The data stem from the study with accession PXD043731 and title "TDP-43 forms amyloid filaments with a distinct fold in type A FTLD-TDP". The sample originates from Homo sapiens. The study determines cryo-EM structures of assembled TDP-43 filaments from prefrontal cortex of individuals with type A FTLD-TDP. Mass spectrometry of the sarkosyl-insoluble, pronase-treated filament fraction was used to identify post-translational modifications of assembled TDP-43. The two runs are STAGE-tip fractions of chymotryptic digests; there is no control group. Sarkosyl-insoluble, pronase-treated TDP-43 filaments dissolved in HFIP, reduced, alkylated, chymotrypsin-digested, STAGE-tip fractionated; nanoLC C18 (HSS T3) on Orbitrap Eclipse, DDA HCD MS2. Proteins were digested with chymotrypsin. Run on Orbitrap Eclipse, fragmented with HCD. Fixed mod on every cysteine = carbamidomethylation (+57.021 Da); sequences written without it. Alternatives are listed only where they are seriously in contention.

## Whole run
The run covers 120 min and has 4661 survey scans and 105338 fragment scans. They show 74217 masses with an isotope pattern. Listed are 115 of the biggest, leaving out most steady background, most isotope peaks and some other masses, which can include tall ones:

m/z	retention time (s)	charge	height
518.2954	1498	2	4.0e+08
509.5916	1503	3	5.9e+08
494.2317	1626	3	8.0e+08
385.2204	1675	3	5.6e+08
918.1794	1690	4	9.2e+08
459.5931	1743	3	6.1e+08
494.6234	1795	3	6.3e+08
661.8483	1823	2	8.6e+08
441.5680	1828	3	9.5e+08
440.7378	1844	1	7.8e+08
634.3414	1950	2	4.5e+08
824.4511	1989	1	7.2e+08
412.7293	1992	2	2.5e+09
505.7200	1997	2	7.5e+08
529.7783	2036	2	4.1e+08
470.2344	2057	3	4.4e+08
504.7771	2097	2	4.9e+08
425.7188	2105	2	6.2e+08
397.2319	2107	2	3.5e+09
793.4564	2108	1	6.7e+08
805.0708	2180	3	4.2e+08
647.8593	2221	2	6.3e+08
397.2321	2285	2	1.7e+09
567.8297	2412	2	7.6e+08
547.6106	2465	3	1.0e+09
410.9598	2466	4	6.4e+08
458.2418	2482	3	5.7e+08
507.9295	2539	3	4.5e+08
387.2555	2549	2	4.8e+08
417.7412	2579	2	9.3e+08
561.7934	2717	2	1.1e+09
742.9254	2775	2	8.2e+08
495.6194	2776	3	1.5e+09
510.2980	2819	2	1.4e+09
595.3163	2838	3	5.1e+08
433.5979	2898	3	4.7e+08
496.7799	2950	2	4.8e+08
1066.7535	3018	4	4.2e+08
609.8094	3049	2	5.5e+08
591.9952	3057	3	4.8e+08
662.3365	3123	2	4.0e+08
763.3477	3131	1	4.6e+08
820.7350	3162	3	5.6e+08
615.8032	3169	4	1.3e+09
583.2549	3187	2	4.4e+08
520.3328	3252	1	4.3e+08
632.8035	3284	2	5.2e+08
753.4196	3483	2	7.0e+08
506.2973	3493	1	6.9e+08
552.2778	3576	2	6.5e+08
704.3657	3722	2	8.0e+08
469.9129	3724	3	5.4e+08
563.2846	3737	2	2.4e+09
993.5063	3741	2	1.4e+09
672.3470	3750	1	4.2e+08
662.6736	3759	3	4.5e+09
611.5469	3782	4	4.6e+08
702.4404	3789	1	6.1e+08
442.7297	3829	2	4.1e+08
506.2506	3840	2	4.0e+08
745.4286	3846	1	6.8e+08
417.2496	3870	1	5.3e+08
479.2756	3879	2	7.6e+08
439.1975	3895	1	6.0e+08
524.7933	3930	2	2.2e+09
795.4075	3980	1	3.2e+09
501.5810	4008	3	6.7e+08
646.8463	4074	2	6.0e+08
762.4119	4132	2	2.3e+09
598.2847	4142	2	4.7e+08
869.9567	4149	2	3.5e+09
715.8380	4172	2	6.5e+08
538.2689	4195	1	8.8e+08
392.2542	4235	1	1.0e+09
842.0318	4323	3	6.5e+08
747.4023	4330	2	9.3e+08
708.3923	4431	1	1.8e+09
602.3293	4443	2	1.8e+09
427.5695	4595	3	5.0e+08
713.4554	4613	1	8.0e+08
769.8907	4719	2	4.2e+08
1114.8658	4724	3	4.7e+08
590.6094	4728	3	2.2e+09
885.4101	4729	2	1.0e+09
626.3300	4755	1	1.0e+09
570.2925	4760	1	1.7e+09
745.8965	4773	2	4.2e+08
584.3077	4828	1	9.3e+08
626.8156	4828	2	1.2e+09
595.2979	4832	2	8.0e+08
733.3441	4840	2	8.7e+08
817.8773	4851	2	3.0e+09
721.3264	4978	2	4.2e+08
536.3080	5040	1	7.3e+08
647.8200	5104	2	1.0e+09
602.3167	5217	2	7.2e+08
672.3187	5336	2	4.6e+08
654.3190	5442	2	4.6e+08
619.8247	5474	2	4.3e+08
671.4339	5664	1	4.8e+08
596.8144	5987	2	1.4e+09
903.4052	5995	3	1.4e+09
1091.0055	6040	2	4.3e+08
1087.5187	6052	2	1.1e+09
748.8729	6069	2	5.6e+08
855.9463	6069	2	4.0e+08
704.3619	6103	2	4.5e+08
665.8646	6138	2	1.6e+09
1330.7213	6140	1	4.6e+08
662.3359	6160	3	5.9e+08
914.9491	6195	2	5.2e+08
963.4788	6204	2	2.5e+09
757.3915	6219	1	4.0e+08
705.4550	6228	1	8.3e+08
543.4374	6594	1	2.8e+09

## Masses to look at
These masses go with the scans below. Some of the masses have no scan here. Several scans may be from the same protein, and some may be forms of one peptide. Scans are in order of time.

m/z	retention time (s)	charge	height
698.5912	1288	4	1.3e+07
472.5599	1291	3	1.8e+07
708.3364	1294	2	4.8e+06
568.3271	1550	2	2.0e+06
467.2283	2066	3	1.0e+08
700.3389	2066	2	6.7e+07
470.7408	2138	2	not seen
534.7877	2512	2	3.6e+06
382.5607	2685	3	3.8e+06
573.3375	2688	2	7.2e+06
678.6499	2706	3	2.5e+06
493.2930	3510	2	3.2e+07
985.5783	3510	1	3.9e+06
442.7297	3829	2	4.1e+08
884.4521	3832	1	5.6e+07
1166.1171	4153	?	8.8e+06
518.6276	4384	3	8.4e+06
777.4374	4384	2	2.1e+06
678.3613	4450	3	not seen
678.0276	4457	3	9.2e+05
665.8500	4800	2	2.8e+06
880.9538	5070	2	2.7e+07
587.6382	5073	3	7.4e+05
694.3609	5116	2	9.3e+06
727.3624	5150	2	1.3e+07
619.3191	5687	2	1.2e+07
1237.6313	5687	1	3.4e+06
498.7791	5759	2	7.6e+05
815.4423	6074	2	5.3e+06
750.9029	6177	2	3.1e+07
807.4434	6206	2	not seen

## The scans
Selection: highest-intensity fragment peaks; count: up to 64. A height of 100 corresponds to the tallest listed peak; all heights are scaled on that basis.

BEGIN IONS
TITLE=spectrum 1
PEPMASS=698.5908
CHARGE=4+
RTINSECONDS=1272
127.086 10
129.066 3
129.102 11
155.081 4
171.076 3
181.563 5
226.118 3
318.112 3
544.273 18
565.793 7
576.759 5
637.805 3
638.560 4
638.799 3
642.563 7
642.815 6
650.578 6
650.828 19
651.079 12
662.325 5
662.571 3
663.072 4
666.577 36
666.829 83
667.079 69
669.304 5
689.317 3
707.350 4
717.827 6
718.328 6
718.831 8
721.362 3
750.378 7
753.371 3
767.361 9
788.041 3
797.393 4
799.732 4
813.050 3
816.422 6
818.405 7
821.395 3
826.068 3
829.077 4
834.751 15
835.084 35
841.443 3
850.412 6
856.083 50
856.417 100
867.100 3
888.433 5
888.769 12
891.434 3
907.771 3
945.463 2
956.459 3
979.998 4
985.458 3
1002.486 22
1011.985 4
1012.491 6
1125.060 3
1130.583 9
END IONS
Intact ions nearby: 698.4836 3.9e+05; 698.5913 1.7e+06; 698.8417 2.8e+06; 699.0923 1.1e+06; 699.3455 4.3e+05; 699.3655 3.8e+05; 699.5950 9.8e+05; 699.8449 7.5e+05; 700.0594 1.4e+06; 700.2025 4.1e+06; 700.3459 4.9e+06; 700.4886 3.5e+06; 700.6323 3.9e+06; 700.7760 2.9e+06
Peaks accounted for: 129.066 b2; 226.118 b3; 318.112 int. P[Oxidation]GM[Oxidation]; 544.273 y6; 565.793 y12 2+; 666.577 y28 4+; 666.829 y28 4+ 13C; 667.079 y28 4+ 13C2; 689.317 b15 2+; 750.378 y24 3+; 816.422 y9; 818.405 y26 3+; 856.083 y27 3+; 856.417 y27 3+ 13C; 888.433 y28 3+; 888.769 y28 3+ 13C; 945.463 y10; 985.458 y11-NH3; 1002.486 y11; 1125.060 y24 2+; 1130.583 y12
Candidates:
#1 AGPP[Oxidation]GM[Oxidation]P[Oxidation]GPRGSP[Oxidation]GPQGVKGESGKP[Oxidation]GANGL | 0.25

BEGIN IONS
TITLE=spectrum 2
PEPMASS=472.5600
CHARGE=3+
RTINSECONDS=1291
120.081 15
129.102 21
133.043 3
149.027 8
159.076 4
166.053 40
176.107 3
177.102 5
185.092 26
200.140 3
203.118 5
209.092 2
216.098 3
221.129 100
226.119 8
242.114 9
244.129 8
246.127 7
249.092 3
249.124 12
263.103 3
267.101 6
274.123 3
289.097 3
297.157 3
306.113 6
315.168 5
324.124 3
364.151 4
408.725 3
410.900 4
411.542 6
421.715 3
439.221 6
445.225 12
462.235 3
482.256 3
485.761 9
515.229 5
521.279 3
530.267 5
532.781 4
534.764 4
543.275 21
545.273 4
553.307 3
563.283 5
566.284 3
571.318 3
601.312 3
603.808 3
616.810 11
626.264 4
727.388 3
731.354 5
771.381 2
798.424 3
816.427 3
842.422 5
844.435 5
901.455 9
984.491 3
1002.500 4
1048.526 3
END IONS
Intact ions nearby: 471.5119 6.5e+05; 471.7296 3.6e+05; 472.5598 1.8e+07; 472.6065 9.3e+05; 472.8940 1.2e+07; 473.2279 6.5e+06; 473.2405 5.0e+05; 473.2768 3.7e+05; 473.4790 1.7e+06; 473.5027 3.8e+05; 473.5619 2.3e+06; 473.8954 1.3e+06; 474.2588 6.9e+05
Peaks accounted for: 120.081 immonium F; 133.043 immonium C(cam); 159.076 int. GT; 166.053 y1; 200.140 int. KA; 221.129 a2; 244.129 int. DK; 246.127 int. CI-CO; 249.092 y2-H2O; 249.124 b2; 263.103 int. FD; 267.101 y2; 274.123 int. CI; 289.097 int. QC; 306.113 y3-H2O; 315.168 int. DKA; 324.124 y3; 364.151 b3; 462.235 int. FDKA; 545.273 b5-H2O; 563.283 b5; 566.284 b10-H2O 2+; 616.810 b11-H2O 2+
Candidates:
#1 TFDKAKQCIGTM[Oxidation] | 0.99

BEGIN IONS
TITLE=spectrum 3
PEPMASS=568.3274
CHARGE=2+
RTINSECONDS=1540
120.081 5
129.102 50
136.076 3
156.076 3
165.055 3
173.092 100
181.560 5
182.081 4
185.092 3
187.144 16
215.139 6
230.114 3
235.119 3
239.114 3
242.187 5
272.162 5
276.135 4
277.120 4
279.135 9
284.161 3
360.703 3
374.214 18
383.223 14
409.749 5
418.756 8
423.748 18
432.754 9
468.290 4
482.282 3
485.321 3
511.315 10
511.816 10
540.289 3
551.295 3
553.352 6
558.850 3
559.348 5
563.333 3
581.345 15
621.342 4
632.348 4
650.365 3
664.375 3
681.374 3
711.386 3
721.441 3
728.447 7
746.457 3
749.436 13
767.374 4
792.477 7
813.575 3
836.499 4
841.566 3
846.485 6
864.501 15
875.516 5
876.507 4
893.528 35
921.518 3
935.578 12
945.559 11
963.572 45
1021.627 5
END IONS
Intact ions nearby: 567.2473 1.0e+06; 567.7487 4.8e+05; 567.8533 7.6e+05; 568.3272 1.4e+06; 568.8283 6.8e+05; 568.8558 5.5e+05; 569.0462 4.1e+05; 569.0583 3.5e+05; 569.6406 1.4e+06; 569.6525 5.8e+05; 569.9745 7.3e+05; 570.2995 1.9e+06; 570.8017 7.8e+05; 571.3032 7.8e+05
Peaks accounted for: 173.092 y2; 185.092 int. PS; 187.144 a2; 215.139 b2; 235.119 int. HP; 239.114 int. TH; 242.187 int. LK; 272.162 y3; 284.161 int. PSV; 374.214 b7-H2O 2+; 383.223 b7 2+; 423.748 b8-H2O 2+; 432.754 b8 2+; 482.282 b9 2+; 553.352 a5; 563.333 b5-H2O; 581.345 b5; 836.499 a8; 846.485 b8-H2O; 864.501 b8; 921.518 y9; 935.578 a9; 945.559 b9-H2O; 963.572 b9
Candidates:
#1 TLKTHPSVVPG | 0.99

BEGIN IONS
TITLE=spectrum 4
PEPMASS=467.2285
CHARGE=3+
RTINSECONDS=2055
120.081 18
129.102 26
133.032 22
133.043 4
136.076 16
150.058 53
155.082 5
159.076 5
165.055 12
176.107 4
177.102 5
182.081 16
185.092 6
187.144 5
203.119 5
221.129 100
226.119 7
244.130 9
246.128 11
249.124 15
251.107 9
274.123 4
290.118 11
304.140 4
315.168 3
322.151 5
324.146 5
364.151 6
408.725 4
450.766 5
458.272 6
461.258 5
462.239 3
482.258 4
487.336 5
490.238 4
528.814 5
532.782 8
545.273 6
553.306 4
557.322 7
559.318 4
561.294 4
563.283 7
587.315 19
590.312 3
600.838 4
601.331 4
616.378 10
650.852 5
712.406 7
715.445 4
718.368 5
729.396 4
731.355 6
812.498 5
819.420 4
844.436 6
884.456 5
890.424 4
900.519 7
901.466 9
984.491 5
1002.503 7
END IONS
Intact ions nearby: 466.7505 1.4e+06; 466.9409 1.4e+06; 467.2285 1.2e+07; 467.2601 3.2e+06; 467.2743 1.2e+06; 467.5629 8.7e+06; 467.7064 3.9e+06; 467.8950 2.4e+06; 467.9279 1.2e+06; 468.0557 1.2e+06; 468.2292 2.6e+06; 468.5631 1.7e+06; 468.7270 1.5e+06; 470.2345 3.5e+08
Against scan 2, this peptide measures about 15.99 Da lighter. Recurring here: that scan's b2, b3 and b5. Moved by the same mass: scan 2's y1 to 150.058, y2 to 251.107.
Peaks accounted for: 120.081 immonium F; 133.043 immonium C(cam); 150.058 y1; 221.129 a2; 249.124 b2; 251.107 y2; 290.118 y3-H2O; 315.168 int. DKA; 364.151 b3; 462.239 int. FDKA; 490.238 b8 2+; 545.273 b5-H2O; 563.283 b5; 890.424 y8-H2O
Candidates:
#1 TFDKAKQCIGTM | 0.99

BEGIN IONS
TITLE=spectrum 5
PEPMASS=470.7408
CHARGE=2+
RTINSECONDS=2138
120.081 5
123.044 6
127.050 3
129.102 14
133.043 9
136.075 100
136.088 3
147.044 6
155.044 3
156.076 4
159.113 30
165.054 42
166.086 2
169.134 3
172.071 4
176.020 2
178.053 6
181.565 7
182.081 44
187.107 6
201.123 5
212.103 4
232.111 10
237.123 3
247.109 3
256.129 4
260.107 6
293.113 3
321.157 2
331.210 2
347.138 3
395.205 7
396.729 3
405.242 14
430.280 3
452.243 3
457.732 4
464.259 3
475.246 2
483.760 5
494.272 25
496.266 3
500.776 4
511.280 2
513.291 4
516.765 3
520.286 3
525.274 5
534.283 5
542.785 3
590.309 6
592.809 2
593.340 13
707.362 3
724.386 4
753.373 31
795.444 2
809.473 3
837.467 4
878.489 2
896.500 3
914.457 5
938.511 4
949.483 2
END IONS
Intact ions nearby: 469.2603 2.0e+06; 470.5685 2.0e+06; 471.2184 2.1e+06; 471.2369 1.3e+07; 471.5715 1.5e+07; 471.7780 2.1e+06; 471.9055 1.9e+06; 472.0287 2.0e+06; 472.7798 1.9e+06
Peaks accounted for: 133.043 immonium C(cam); 136.075 immonium Y; 159.113 a2; 182.081 y1; 187.107 b2; 232.111 int. VC-CO; 260.107 int. VC; 321.157 y2-NH3; 347.138 b3; 395.205 y3; 494.272 y4; 593.340 y5; 753.373 y6
Candidates:
#1 SVCVVGRY via the M+1 peak | 0.99

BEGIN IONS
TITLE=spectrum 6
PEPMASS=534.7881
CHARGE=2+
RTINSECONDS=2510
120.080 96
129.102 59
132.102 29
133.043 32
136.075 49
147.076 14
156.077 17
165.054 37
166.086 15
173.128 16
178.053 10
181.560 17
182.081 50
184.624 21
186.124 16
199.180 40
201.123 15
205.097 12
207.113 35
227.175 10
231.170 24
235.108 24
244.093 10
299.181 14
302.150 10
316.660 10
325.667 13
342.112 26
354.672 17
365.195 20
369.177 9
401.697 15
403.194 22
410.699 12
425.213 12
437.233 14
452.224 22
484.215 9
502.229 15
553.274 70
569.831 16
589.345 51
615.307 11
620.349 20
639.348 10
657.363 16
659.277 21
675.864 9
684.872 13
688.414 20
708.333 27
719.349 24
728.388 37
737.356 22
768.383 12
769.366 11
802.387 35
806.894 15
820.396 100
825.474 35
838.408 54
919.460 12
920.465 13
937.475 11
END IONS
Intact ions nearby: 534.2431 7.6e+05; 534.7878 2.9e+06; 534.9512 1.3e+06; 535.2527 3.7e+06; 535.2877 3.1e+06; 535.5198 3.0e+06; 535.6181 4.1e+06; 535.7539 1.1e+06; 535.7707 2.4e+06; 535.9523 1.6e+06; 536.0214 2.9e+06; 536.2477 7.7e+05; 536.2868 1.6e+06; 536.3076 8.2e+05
Peaks accounted for: 132.102 y1; 231.170 y2; 316.660 b7-H2O 2+; 325.667 b7 2+; 365.195 b4; 369.177 b8 2+; 410.699 b9-H2O 2+; 452.224 b5; 553.274 b6; 719.349 b8-H2O; 737.356 b8; 820.396 b9-H2O; 838.408 b9; 919.460 b10-H2O; 920.465 b10-H2O 13C; 937.475 b10
Candidates:
#1 GGIHSTPSTVL | 0.98

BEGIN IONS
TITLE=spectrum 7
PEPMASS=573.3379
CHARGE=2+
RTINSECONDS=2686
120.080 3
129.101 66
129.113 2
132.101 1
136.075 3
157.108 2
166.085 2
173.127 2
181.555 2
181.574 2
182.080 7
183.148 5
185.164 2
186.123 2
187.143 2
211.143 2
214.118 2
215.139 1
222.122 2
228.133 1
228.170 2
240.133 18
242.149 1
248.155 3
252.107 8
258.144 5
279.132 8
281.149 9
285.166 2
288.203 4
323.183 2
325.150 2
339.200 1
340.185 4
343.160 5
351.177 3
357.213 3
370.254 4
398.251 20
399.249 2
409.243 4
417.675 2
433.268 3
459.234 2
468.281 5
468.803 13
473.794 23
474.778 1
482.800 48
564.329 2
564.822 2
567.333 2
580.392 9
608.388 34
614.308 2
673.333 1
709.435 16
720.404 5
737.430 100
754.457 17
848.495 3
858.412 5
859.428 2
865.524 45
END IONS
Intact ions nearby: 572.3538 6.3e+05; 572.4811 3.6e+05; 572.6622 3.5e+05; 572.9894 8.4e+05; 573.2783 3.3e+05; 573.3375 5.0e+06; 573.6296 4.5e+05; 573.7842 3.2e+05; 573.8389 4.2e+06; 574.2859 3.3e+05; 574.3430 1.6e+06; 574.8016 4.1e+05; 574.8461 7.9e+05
Peaks accounted for: 129.113 a1; 136.075 immonium Y; 182.080 y1; 183.148 int. LP-CO; 211.143 int. LP; 228.170 int. KV; 240.133 int. EK-H2O; 242.149 int. QL; 248.155 b4 2+; 258.144 int. EK; 281.149 y2; 285.166 b2; 339.200 int. QLP; 340.185 int. PLE; 357.213 int. EKV; 370.254 a3; 398.251 b3; 409.243 y3; 433.268 b7 2+; 468.281 int. PLEK; 473.794 b8-H2O 2+; 482.800 b8 2+; 564.329 prec-H2O 2+; 564.822 prec-NH3 2+; 580.392 a5; 608.388 b5; 709.435 a6; 720.404 b6-NH3; 737.430 b6; 848.495 b7-NH3; 865.524 b7
Candidates:
#1 RQLPLEKVY | 0.99

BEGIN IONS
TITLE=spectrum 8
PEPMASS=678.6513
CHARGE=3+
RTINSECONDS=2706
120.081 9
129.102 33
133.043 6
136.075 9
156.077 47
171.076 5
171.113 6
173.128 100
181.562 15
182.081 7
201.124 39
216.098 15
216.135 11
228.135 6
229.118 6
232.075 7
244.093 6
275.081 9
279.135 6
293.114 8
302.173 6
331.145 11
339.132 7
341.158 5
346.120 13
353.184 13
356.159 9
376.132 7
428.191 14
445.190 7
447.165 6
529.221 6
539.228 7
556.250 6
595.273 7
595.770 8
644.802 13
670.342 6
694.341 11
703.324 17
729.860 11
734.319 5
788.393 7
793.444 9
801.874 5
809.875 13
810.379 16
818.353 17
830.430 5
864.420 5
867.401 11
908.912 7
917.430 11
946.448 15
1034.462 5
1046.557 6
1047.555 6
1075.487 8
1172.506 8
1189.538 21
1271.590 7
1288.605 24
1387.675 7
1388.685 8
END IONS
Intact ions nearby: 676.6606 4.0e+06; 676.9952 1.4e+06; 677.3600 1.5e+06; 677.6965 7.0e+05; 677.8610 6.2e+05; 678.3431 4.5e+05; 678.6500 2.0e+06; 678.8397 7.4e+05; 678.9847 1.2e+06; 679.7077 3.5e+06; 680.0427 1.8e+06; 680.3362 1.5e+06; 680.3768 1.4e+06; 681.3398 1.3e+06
Peaks accounted for: 120.081 immonium F; 133.043 immonium C(cam); 156.077 y1; 171.113 int. AV; 173.128 a2; 201.124 b2; 216.098 int. TN; 232.075 int. CA; 244.093 int. NE; 275.081 int. NC; 302.173 b3; 331.145 int. CAV; 341.158 y3; 346.120 int. NCA; 376.132 int. TNC; 428.191 y4; 445.190 int. NCAV; 539.228 y5-NH3; 556.250 y5; 595.273 y10 2+; 595.770 y10 2+ 13C; 644.802 y11 2+; 694.341 y12 2+; 703.324 y6; 729.860 y13 2+; 809.875 y14 2+; 810.379 y14 2+ 13C; 818.353 y7; 867.401 b16-NH3 2+; 908.912 y16-NH3 2+; 917.430 y16 2+; 946.448 y8; 1075.487 y9; 1172.506 y10-NH3; 1189.538 y10; 1271.590 y11-NH3; 1288.605 y11; 1387.675 y12; 1388.685 y12 13C
Candidates:
#1 SLTNCAVVNEKDFQSGQH | 0.99

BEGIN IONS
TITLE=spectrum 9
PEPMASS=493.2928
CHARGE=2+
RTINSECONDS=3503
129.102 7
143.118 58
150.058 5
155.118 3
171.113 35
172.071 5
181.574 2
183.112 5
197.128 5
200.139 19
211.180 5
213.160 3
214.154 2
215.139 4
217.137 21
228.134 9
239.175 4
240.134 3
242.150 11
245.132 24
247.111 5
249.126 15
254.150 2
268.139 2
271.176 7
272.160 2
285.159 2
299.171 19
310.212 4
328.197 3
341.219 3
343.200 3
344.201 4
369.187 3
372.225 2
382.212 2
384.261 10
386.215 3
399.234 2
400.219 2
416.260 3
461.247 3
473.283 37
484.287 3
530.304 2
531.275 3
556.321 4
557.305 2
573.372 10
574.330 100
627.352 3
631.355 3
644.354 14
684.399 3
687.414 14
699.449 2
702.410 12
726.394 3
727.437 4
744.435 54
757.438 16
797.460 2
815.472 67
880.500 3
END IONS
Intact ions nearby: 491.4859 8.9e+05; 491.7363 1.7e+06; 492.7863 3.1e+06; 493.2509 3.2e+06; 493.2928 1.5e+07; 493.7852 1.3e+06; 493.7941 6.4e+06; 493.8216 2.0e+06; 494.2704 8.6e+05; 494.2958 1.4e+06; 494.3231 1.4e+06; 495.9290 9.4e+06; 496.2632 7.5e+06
Peaks accounted for: 143.118 a2; 171.113 b2; 197.128 int. IT-H2O; 214.154 a3; 215.139 int. IT; 242.150 b3; 254.150 int. GIT-H2O; 271.176 a4; 272.160 int. GIT; 299.171 b4; 328.197 y3-NH3; 343.200 int. AGIT; 386.215 int. TGAR; 399.234 b9 2+; 416.260 y4; 473.283 y5; 484.287 prec-H2O 2+; 556.321 y6-H2O; 557.305 y6-NH3; 574.330 y6; 687.414 y7; 744.435 y8; 797.460 b9; 815.472 y9
Candidates:
#1 GIAGITGARGL | 0.99

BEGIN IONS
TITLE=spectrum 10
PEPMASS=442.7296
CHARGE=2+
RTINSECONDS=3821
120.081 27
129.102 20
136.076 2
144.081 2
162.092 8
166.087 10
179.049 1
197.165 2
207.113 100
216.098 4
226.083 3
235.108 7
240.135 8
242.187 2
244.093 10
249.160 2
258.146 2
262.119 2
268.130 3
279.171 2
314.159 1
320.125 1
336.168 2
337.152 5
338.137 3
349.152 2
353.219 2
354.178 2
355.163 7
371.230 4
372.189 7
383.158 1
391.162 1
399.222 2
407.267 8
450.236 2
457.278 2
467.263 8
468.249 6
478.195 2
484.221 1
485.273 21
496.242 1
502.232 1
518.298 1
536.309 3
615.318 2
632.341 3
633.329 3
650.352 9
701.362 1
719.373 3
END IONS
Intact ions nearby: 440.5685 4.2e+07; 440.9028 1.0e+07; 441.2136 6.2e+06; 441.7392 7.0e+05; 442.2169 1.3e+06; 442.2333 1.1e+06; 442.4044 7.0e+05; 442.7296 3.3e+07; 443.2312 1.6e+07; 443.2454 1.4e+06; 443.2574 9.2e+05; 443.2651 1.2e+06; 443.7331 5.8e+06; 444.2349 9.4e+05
Peaks accounted for: 120.081 immonium F; 166.087 y1; 207.113 a2; 216.098 int. NE-CO; 226.083 int. NE-H2O; 235.108 b2; 240.135 int. EK-H2O; 242.187 int. KL; 244.093 int. NE; 258.146 int. EK; 262.119 int. FN; 279.171 y2; 349.152 b3; 353.219 int. EKL-H2O; 354.178 int. NEK-H2O; 371.230 int. EKL; 372.189 int. NEK; 391.162 int. FNE; 407.267 y3; 478.195 b4; 485.273 int. NEKL; 518.298 y4-H2O; 536.309 y4; 632.341 y5-H2O; 633.329 y5-NH3; 650.352 y5; 701.362 b6-H2O; 719.373 b6
Candidates:
#1 SFNEKLF | 0.99

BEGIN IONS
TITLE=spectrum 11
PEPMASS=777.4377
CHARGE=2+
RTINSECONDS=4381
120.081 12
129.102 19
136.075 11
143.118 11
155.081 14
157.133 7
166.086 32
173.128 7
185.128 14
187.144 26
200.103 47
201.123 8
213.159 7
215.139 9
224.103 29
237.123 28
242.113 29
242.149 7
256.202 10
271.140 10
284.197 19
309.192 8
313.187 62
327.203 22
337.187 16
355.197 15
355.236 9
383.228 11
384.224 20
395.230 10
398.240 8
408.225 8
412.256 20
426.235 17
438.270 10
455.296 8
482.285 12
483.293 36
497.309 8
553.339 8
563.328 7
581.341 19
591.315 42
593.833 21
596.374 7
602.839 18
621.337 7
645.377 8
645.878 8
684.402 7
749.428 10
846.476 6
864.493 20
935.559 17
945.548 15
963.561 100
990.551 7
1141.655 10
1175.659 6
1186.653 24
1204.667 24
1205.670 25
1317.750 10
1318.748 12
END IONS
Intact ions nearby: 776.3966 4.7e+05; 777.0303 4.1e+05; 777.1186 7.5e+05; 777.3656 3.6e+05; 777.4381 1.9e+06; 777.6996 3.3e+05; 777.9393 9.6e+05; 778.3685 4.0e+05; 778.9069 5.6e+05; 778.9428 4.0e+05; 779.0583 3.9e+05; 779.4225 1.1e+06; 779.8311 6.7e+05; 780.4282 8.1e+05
Against scan 3, this peptide measures about 418.22 Da heavier. Shared peaks include that scan's b2, b5, b8, b9 and b9 2+. Moved by the same mass: that scan's y2 to 591.315 (y6 here).
Peaks accounted for: 120.081 immonium F; 166.086 y1; 187.144 a2; 215.139 b2; 224.103 int. PGS-H2O; 237.123 y2; 242.113 int. PGS; 355.197 int. PGSI; 383.228 int. PSVV; 426.235 int. PGSIA; 482.285 b9 2+; 563.328 b5-H2O; 581.341 b5; 591.315 y6; 593.833 b12-H2O 2+; 602.839 b12 2+; 846.476 b8-H2O; 864.493 b8; 945.548 b9-H2O; 963.561 b9; 1186.653 b12-H2O; 1204.667 b12; 1205.670 b12 13C; 1317.750 b13; 1318.748 b13 13C
Candidates:
#1 TLKTHPSVVPGSIAF | 0.99

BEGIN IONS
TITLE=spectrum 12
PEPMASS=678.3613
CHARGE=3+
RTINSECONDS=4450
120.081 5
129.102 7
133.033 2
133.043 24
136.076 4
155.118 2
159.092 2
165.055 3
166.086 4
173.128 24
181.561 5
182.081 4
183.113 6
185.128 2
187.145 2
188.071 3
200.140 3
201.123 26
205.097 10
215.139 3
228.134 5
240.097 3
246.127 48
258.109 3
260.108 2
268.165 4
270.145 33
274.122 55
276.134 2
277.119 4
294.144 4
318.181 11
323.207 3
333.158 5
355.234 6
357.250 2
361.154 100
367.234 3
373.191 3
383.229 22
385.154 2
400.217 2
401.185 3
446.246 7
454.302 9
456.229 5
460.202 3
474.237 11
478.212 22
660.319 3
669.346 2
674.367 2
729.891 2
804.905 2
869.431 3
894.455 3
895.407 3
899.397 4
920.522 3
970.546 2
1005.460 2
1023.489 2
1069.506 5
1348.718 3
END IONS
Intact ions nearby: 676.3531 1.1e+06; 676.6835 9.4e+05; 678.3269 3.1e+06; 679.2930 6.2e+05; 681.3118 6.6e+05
Peaks accounted for: 173.128 a2; 183.113 b2-H2O; 201.123 b2; 357.250 y3; 454.302 y4; 674.367 y12 2+; 920.522 y8
Candidates:
#1 SLEQVQADQISLHEPPKL via the M+1 peak | 0.80

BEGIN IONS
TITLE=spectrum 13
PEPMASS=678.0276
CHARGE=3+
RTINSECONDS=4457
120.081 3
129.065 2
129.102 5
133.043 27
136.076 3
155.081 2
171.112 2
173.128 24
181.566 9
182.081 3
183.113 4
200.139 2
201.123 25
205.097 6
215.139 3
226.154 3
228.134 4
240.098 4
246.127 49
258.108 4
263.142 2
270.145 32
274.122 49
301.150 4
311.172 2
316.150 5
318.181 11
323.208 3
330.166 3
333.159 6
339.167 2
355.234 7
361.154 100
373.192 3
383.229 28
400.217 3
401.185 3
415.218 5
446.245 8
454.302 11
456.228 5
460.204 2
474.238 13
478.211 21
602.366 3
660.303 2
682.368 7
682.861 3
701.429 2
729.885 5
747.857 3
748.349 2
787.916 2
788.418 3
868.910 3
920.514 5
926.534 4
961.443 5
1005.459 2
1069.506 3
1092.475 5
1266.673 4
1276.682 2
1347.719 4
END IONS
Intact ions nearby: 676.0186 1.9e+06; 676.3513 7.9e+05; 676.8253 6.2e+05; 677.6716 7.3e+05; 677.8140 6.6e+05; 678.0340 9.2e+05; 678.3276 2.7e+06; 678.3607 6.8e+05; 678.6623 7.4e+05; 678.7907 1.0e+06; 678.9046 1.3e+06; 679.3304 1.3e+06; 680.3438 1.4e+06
Peaks accounted for: 173.128 a2; 183.113 b2-H2O; 201.123 b2; 330.166 b3; 454.302 y4; 729.885 y13-NH3 2+; 787.916 y14 2+; 788.418 y14 2+ 13C; 920.514 y8; 1276.682 y11; 1347.719 y12
Candidates:
#1 SLEQVQADQISLHEPPKL | 0.90

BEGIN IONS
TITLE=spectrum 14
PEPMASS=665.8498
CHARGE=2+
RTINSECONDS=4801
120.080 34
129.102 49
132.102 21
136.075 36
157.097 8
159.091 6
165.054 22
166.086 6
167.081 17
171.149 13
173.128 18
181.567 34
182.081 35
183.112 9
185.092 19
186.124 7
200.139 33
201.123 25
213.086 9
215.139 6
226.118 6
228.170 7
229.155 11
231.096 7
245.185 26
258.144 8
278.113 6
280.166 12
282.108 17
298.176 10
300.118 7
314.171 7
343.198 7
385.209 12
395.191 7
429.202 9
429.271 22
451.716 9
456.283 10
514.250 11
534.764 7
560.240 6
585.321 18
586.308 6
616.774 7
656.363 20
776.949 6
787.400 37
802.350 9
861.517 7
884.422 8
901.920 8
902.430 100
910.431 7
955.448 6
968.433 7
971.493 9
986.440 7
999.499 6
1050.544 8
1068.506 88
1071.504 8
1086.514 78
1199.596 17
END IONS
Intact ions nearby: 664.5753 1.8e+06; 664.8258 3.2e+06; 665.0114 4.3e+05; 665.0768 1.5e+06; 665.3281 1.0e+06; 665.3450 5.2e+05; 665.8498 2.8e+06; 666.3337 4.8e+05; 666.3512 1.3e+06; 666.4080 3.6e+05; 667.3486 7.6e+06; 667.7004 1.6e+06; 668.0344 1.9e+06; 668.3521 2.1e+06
Peaks accounted for: 132.102 y1; 157.097 int. PS-CO; 167.081 int. PS-H2O; 173.128 int. SI-CO; 183.112 int. SI-H2O; 185.092 int. PS; 201.123 int. SI; 213.086 int. DP; 228.170 b2; 245.185 y2; 280.166 int. PSI-H2O; 282.108 int. DPS-H2O; 298.176 int. PSI; 300.118 int. DPS; 314.171 int. IEA; 343.198 b3; 429.271 y4; 451.716 b8 2+; 456.283 b4; 585.321 b5; 656.363 b6; 787.400 b7; 884.422 b8-H2O; 902.430 b8; 1068.506 b10-H2O; 1086.514 b10; 1199.596 b11
Candidates:
#1 VKDIEAMDPSIL | 0.99

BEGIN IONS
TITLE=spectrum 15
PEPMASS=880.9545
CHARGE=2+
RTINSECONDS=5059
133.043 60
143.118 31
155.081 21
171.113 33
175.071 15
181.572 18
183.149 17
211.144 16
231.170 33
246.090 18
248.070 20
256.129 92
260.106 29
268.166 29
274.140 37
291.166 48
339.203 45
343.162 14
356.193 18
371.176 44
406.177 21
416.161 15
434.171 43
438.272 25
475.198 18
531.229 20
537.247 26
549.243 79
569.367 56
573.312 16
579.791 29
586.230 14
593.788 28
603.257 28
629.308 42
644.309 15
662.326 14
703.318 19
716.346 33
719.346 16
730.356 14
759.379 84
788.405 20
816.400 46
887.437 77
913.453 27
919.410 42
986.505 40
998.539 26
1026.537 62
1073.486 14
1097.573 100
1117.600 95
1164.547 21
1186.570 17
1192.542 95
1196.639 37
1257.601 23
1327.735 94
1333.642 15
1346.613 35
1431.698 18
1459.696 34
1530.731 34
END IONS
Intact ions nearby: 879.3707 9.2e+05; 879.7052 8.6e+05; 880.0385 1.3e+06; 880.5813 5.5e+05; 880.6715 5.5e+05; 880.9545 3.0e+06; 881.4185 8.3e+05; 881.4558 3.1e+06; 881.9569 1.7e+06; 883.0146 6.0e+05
Peaks accounted for: 133.043 immonium C(cam); 175.071 b2; 231.170 y2; 256.129 b3-H2O; 268.166 int. PGI; 274.140 b3; 339.203 int. LPAG; 371.176 int. CPL; 406.177 a4; 416.161 b4-H2O; 434.171 b4; 438.272 int. PGIAV; 549.243 int. PAGHGE; 569.367 y6; 573.312 int. PLPAGH; 644.309 b6; 730.356 b15 2+; 1117.600 y12; 1164.547 a12; 1192.542 b12; 1327.735 y14; 1346.613 b14; 1431.698 a15; 1459.696 b15; 1530.731 b16
Candidates:
#1 SSVCPLPAGHGEPGIAVL | 0.99

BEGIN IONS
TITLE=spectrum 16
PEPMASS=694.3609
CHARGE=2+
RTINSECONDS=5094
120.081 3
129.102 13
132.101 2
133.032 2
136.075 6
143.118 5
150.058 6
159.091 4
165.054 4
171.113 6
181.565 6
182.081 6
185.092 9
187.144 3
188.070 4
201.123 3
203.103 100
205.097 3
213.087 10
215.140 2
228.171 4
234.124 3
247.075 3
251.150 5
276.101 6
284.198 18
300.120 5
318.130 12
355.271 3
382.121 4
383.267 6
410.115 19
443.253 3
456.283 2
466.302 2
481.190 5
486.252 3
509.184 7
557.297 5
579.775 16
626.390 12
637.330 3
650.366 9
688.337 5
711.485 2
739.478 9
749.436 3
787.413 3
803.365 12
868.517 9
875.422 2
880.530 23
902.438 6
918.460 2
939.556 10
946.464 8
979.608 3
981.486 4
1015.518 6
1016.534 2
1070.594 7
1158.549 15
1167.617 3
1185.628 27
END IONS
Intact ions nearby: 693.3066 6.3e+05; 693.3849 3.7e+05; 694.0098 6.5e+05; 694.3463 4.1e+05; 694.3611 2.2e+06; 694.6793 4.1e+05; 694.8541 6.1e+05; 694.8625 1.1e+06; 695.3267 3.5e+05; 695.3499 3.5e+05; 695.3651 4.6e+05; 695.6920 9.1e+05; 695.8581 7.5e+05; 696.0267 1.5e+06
Peaks accounted for: 143.118 a2; 171.113 b2; 185.092 y2-H2O; 203.103 y2; 213.087 int. DP; 228.171 int. VK; 247.075 int. MD; 284.198 b3; 300.120 y3-H2O; 318.130 y3; 355.271 a4; 383.267 b4; 456.283 int. LVKD; 626.390 b6; 739.478 b7; 868.517 b8; 939.556 b9; 1070.594 b10; 1167.617 b11-H2O; 1185.628 b11
Candidates:
#1 GLLVKDIEAMDPS | 0.99

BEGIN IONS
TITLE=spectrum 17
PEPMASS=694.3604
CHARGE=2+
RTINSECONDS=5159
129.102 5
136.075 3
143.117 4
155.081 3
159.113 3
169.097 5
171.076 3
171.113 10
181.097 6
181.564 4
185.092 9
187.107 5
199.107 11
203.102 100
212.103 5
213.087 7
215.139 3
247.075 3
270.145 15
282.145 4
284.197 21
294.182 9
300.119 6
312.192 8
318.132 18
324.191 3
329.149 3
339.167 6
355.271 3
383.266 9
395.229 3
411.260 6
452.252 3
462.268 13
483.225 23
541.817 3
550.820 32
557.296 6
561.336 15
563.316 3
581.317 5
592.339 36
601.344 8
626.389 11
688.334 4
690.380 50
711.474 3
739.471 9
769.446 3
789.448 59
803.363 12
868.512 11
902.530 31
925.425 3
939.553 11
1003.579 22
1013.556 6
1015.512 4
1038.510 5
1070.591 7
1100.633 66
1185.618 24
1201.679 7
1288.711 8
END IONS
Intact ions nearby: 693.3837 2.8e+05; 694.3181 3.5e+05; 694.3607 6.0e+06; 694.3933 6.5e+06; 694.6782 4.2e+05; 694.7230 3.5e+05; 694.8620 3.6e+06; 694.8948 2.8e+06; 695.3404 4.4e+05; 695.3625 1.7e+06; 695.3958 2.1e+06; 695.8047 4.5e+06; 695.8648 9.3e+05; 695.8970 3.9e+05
The same precursor as scan 16. Recurring here: that scan's b6, b7, b8, b9, b10, b11, y2 and y3.
Peaks accounted for: 143.117 a2; 171.113 b2; 185.092 y2-H2O; 203.102 y2; 284.197 b3; 300.119 y3-H2O; 318.132 y3; 355.271 a4; 383.266 b4; 626.389 b6; 711.474 a7; 739.471 b7; 868.512 b8; 939.553 b9; 1070.591 b10; 1185.618 b11
Candidates:
#1 GLLVKDIEAMDPS | 0.99

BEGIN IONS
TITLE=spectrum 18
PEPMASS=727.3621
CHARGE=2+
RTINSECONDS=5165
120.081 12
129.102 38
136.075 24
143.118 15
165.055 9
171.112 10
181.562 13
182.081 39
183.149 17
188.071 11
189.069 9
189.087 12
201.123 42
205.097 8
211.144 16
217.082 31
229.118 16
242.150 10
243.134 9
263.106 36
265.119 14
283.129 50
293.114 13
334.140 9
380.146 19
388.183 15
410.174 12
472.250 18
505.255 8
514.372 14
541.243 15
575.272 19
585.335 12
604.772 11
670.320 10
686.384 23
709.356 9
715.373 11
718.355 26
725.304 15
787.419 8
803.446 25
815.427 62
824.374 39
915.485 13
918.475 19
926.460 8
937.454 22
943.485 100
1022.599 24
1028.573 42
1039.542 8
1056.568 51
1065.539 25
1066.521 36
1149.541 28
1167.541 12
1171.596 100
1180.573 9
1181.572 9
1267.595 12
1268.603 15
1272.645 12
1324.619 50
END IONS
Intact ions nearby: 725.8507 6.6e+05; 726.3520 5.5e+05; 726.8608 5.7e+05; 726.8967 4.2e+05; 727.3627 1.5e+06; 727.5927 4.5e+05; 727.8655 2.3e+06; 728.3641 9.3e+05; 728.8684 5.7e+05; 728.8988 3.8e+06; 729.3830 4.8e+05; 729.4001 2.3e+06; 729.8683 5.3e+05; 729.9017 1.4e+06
Peaks accounted for: 136.075 immonium Y; 182.081 y1; 189.087 int. DT-CO; 201.123 a2; 217.082 int. DT; 229.118 b2; 242.150 int. QL; 265.119 y2-H2O; 283.129 y2; 380.146 y3-H2O; 472.250 b4; 585.335 b5; 686.384 b6; 718.355 prec-H2O 2+; 815.427 b7; 915.485 a8; 926.460 b8-NH3; 943.485 b8; 1028.573 a9; 1039.542 b9-NH3; 1056.568 b9; 1171.596 b10; 1272.645 b11
Candidates:
#1 DLSRLTEQLDTY | 0.99

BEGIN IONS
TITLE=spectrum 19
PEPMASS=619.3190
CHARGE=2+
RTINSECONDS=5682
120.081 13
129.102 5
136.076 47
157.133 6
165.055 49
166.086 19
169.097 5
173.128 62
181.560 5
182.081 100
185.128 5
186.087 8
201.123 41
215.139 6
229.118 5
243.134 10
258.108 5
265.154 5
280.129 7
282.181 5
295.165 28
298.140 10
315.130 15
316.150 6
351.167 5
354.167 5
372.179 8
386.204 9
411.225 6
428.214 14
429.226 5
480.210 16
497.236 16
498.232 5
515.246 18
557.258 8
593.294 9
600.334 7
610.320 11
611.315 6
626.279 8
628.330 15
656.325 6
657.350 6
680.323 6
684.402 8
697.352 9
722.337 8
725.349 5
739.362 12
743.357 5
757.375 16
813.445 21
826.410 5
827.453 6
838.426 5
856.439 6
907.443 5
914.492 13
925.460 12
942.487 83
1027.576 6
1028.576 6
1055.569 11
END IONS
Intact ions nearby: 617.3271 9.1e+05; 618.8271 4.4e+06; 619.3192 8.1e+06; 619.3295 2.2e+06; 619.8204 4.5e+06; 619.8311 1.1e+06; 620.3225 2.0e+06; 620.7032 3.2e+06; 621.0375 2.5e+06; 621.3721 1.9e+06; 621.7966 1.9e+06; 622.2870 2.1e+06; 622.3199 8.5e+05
Peaks accounted for: 136.076 immonium Y; 173.128 a2; 182.081 y1; 186.087 int. GQ; 201.123 b2; 215.139 int. EI-CO; 229.118 int. EV; 243.134 int. EI; 258.108 int. QE; 295.165 y2; 298.140 int. EVS-H2O; 315.130 int. GQE; 316.150 int. EVS; 354.167 int. EIE-H2O; 372.179 int. EIE; 386.204 b4; 428.214 int. IGQE; 497.236 b5-H2O; 515.246 b5; 600.334 a6; 628.330 b6; 739.362 b7-H2O; 757.375 b7; 838.426 b8-H2O; 856.439 b8; 925.460 b9-H2O
Candidates:
#1 SIGQEIEVSLY | 0.99

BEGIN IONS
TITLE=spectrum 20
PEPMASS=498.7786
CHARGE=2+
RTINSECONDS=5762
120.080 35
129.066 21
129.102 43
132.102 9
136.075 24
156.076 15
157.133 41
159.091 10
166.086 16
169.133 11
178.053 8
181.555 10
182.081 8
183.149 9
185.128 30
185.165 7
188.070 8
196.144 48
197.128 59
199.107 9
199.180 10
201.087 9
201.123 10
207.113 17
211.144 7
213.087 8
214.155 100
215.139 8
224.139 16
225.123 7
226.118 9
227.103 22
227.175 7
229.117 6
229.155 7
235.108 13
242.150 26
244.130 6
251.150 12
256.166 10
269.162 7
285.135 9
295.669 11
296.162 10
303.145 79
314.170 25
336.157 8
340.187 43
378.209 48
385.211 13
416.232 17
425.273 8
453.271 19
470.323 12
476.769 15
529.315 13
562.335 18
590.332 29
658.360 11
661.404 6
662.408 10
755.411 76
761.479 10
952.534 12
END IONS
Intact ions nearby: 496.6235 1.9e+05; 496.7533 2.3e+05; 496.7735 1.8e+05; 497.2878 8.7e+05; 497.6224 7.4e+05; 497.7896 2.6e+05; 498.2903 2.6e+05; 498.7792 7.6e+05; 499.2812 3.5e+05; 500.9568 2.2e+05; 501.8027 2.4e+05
Peaks accounted for: 120.080 immonium F; 166.086 y1; 214.155 a2; 224.139 b2-H2O; 225.123 b2-NH3; 242.150 b2; 285.135 y2-H2O; 303.145 y2; 340.187 int. IPE; 378.209 y6 2+; 416.232 y3; 453.271 int. IPEI; 529.315 y4; 590.332 int. PEIIH; 658.360 y5; 755.411 y6
Candidates:
#1 QIPEIIHF | 0.99

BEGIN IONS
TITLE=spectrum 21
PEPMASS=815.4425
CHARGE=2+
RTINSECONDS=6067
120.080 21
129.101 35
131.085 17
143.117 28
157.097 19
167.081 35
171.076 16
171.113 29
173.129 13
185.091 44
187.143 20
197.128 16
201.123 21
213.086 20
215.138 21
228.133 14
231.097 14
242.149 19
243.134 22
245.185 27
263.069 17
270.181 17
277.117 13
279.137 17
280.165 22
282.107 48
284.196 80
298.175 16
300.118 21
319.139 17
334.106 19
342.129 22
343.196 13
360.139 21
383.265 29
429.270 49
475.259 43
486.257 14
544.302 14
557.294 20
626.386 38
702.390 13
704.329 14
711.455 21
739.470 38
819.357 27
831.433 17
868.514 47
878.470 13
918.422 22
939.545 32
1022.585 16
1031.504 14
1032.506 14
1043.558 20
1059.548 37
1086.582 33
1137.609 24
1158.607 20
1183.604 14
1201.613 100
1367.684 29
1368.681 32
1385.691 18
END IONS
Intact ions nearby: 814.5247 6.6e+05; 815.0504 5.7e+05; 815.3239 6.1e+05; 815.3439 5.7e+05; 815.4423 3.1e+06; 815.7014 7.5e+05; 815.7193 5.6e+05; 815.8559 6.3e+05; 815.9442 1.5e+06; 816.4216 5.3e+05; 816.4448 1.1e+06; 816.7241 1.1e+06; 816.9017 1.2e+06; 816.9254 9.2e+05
Compared with scan 16, the neutral mass is about 242.16 Da heavier. The peaks in common include scan 16's b2, b3, b4, b6, b7, b8 and b9.
Peaks accounted for: 143.117 a2; 171.113 b2; 245.185 y2; 280.165 int. PSI-H2O; 282.107 int. DPS-H2O; 284.196 b3; 298.175 int. PSI; 300.118 int. DPS; 334.106 int. AM[Oxidation]D; 343.196 int. VKD; 383.265 b4; 429.270 y4; 486.257 int. KDIE; 544.302 y5; 626.386 b6; 739.470 b7; 868.514 b8; 939.545 b9; 1022.585 b10-CH4SO; 1086.582 b10; 1137.609 b11-CH4SO; 1183.604 b11-H2O; 1201.613 b11; 1367.684 b13-H2O; 1368.681 b13-NH3; 1385.691 b13
Candidates:
#1 GLLVKDIEAM[Oxidation]DPSIL | 0.99

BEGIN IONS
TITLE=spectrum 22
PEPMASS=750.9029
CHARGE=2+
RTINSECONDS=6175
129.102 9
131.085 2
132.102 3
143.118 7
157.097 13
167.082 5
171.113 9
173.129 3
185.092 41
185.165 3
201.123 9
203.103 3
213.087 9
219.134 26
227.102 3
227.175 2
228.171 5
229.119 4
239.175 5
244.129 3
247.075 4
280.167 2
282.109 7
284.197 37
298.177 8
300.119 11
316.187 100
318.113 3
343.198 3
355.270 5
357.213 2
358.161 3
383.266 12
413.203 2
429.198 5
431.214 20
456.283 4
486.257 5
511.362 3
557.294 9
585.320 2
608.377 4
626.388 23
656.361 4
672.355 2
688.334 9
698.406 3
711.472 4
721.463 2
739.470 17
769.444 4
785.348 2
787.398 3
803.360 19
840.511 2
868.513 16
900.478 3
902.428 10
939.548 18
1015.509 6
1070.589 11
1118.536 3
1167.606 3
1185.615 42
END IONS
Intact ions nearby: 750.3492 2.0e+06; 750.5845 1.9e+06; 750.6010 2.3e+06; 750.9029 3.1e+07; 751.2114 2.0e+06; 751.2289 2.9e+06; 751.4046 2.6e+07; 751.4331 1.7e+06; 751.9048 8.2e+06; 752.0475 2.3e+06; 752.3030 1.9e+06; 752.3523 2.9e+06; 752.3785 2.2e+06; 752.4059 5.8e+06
Relative to scan 16, this peptide measures about 113.08 Da heavier. Recurring here: that scan's b3, b4, b6, b7, b8, b9, b10 and b11. Moved by the same mass: that scan's y2 to 316.187 (y3 here), y3 to 431.214 (y4 here).
Peaks accounted for: 132.102 y1; 143.118 a2; 157.097 int. PS-CO; 167.082 int. PS-H2O; 171.113 b2; 185.092 int. PS; 201.123 y2-H2O; 213.087 int. DP; 219.134 y2; 227.175 int. LL; 228.171 int. VK; 229.119 int. DI; 244.129 int. KD; 247.075 int. MD; 282.109 int. DPS-H2O; 284.197 b3; 298.177 y3-H2O; 300.119 int. DPS; 316.187 y3; 318.113 int. AMD; 343.198 int. VKD; 355.270 a4; 357.213 int. KDI; 358.161 int. DIE; 383.266 b4; 413.203 y4-H2O; 429.198 int. DIEA; 431.214 y4; 456.283 int. LVKD; 486.257 int. KDIE; 511.362 b5; 608.377 b6-H2O; 626.388 b6; 711.472 a7; 721.463 b7-H2O; 739.470 b7; 868.513 b8; 939.548 b9; 1070.589 b10; 1118.536 y10; 1167.606 b11-H2O; 1185.615 b11
Candidates:
#1 GLLVKDIEAMDPSI | 0.99

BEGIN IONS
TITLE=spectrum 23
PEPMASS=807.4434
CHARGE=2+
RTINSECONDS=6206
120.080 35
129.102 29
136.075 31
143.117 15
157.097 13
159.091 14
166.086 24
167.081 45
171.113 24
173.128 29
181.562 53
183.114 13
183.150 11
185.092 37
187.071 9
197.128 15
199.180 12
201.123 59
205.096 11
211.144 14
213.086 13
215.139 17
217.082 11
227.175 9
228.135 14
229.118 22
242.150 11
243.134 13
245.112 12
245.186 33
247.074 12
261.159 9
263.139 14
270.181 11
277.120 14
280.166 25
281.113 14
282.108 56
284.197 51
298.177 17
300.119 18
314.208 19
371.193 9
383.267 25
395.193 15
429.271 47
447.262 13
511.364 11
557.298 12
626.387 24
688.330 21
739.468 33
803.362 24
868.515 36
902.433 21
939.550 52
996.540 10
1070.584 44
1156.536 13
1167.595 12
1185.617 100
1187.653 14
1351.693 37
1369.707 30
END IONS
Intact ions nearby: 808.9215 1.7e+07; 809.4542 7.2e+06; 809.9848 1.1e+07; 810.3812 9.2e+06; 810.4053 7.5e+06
Compared with scan 21, the neutral mass is about 16.00 Da lighter. The peaks in common include scan 21's b3, b4, b6, b7, b8, b9, y2 and y4. Moved by the same mass: that scan's b10 to 1070.584, b11 to 1185.617, b13 to 1369.707.
Peaks accounted for: 143.117 a2; 171.113 b2; 227.175 y2-H2O; 245.186 y2; 280.166 int. PSI-H2O; 282.108 int. DPS-H2O; 284.197 b3; 298.177 int. PSI; 300.119 int. DPS; 314.208 y3-H2O; 383.267 b4; 429.271 y4; 511.364 b5; 626.387 b6; 739.468 b7; 868.515 b8; 939.550 b9; 1070.584 b10; 1185.617 b11; 1351.693 b13-H2O; 1369.707 b13
Candidates:
#1 GLLVKDIEAMDPSIL | 0.99

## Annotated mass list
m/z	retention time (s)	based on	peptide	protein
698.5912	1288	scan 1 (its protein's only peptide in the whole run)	AGPP[Oxidation]GM[Oxidation]P[Oxidation]GPRGSP[Oxidation]GPQGVKGESGKP[Oxidation]GANGL (only a guess)	COL3A1, if the peptide is right (rests on one peptide)
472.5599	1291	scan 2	TFDKAKQCIGTM[Oxidation]	NSF
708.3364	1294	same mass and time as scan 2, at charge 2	TFDKAKQCIGTM[Oxidation]	NSF
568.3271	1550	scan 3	TLKTHPSVVPG	NSF
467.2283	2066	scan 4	TFDKAKQCIGTM	NSF
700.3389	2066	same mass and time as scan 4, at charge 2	TFDKAKQCIGTM	NSF
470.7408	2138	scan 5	SVCVVGRY via the M+1 peak	KLHL22
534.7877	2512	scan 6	GGIHSTPSTVL	KLHL22
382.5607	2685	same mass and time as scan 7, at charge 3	RQLPLEKVY	KLHL22
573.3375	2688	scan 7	RQLPLEKVY	KLHL22
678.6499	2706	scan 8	SLTNCAVVNEKDFQSGQH	NSF
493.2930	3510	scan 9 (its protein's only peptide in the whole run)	GIAGITGARGL	COL3A1 (rests on one peptide)
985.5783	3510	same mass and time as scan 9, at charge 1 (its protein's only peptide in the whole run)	GIAGITGARGL	COL3A1 (rests on one peptide)
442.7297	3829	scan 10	SFNEKLF	NSF
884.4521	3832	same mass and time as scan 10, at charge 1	SFNEKLF	NSF
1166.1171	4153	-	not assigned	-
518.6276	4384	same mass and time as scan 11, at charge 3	TLKTHPSVVPGSIAF	NSF
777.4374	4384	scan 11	TLKTHPSVVPGSIAF	NSF
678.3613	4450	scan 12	SLEQVQADQISLHEPPKL via the M+1 peak (uncertain)	KLHL22, if the peptide is right
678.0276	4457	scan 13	SLEQVQADQISLHEPPKL	KLHL22
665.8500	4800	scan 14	VKDIEAMDPSIL	NSF
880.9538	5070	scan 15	SSVCPLPAGHGEPGIAVL	KLHL22
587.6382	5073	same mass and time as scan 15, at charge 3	SSVCPLPAGHGEPGIAVL	KLHL22
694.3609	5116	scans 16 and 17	GLLVKDIEAMDPS	NSF
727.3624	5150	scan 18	DLSRLTEQLDTY	KLHL22
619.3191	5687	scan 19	SIGQEIEVSLY	NSF
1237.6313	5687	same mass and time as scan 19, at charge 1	SIGQEIEVSLY	NSF
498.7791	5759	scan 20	QIPEIIHF	KLHL22
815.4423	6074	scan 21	GLLVKDIEAM[Oxidation]DPSIL	NSF
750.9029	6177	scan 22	GLLVKDIEAMDPSI	NSF
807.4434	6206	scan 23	GLLVKDIEAMDPSIL	NSF

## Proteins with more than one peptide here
- Scans 2, 3, 4, 8, 10, 11, 14, 16, 17, 19, 21, 22 and 23: 10 peptides of Vesicle-fusing ATPase (NSF, P46459). These scans cover residues 17-34, 48-62, 73-95 and 139-160 of its 744 residues.
- Scans 5, 6, 7, 13, 15, 18 and 20: 7 peptides of Kelch-like protein 22 (KLHL22, Q53GT1). These scans cover residues 131-138, 163-174, 189-197, 223-240, 304-314, 393-400 and 525-542 of its 634 residues. Scan 12 may belong here too.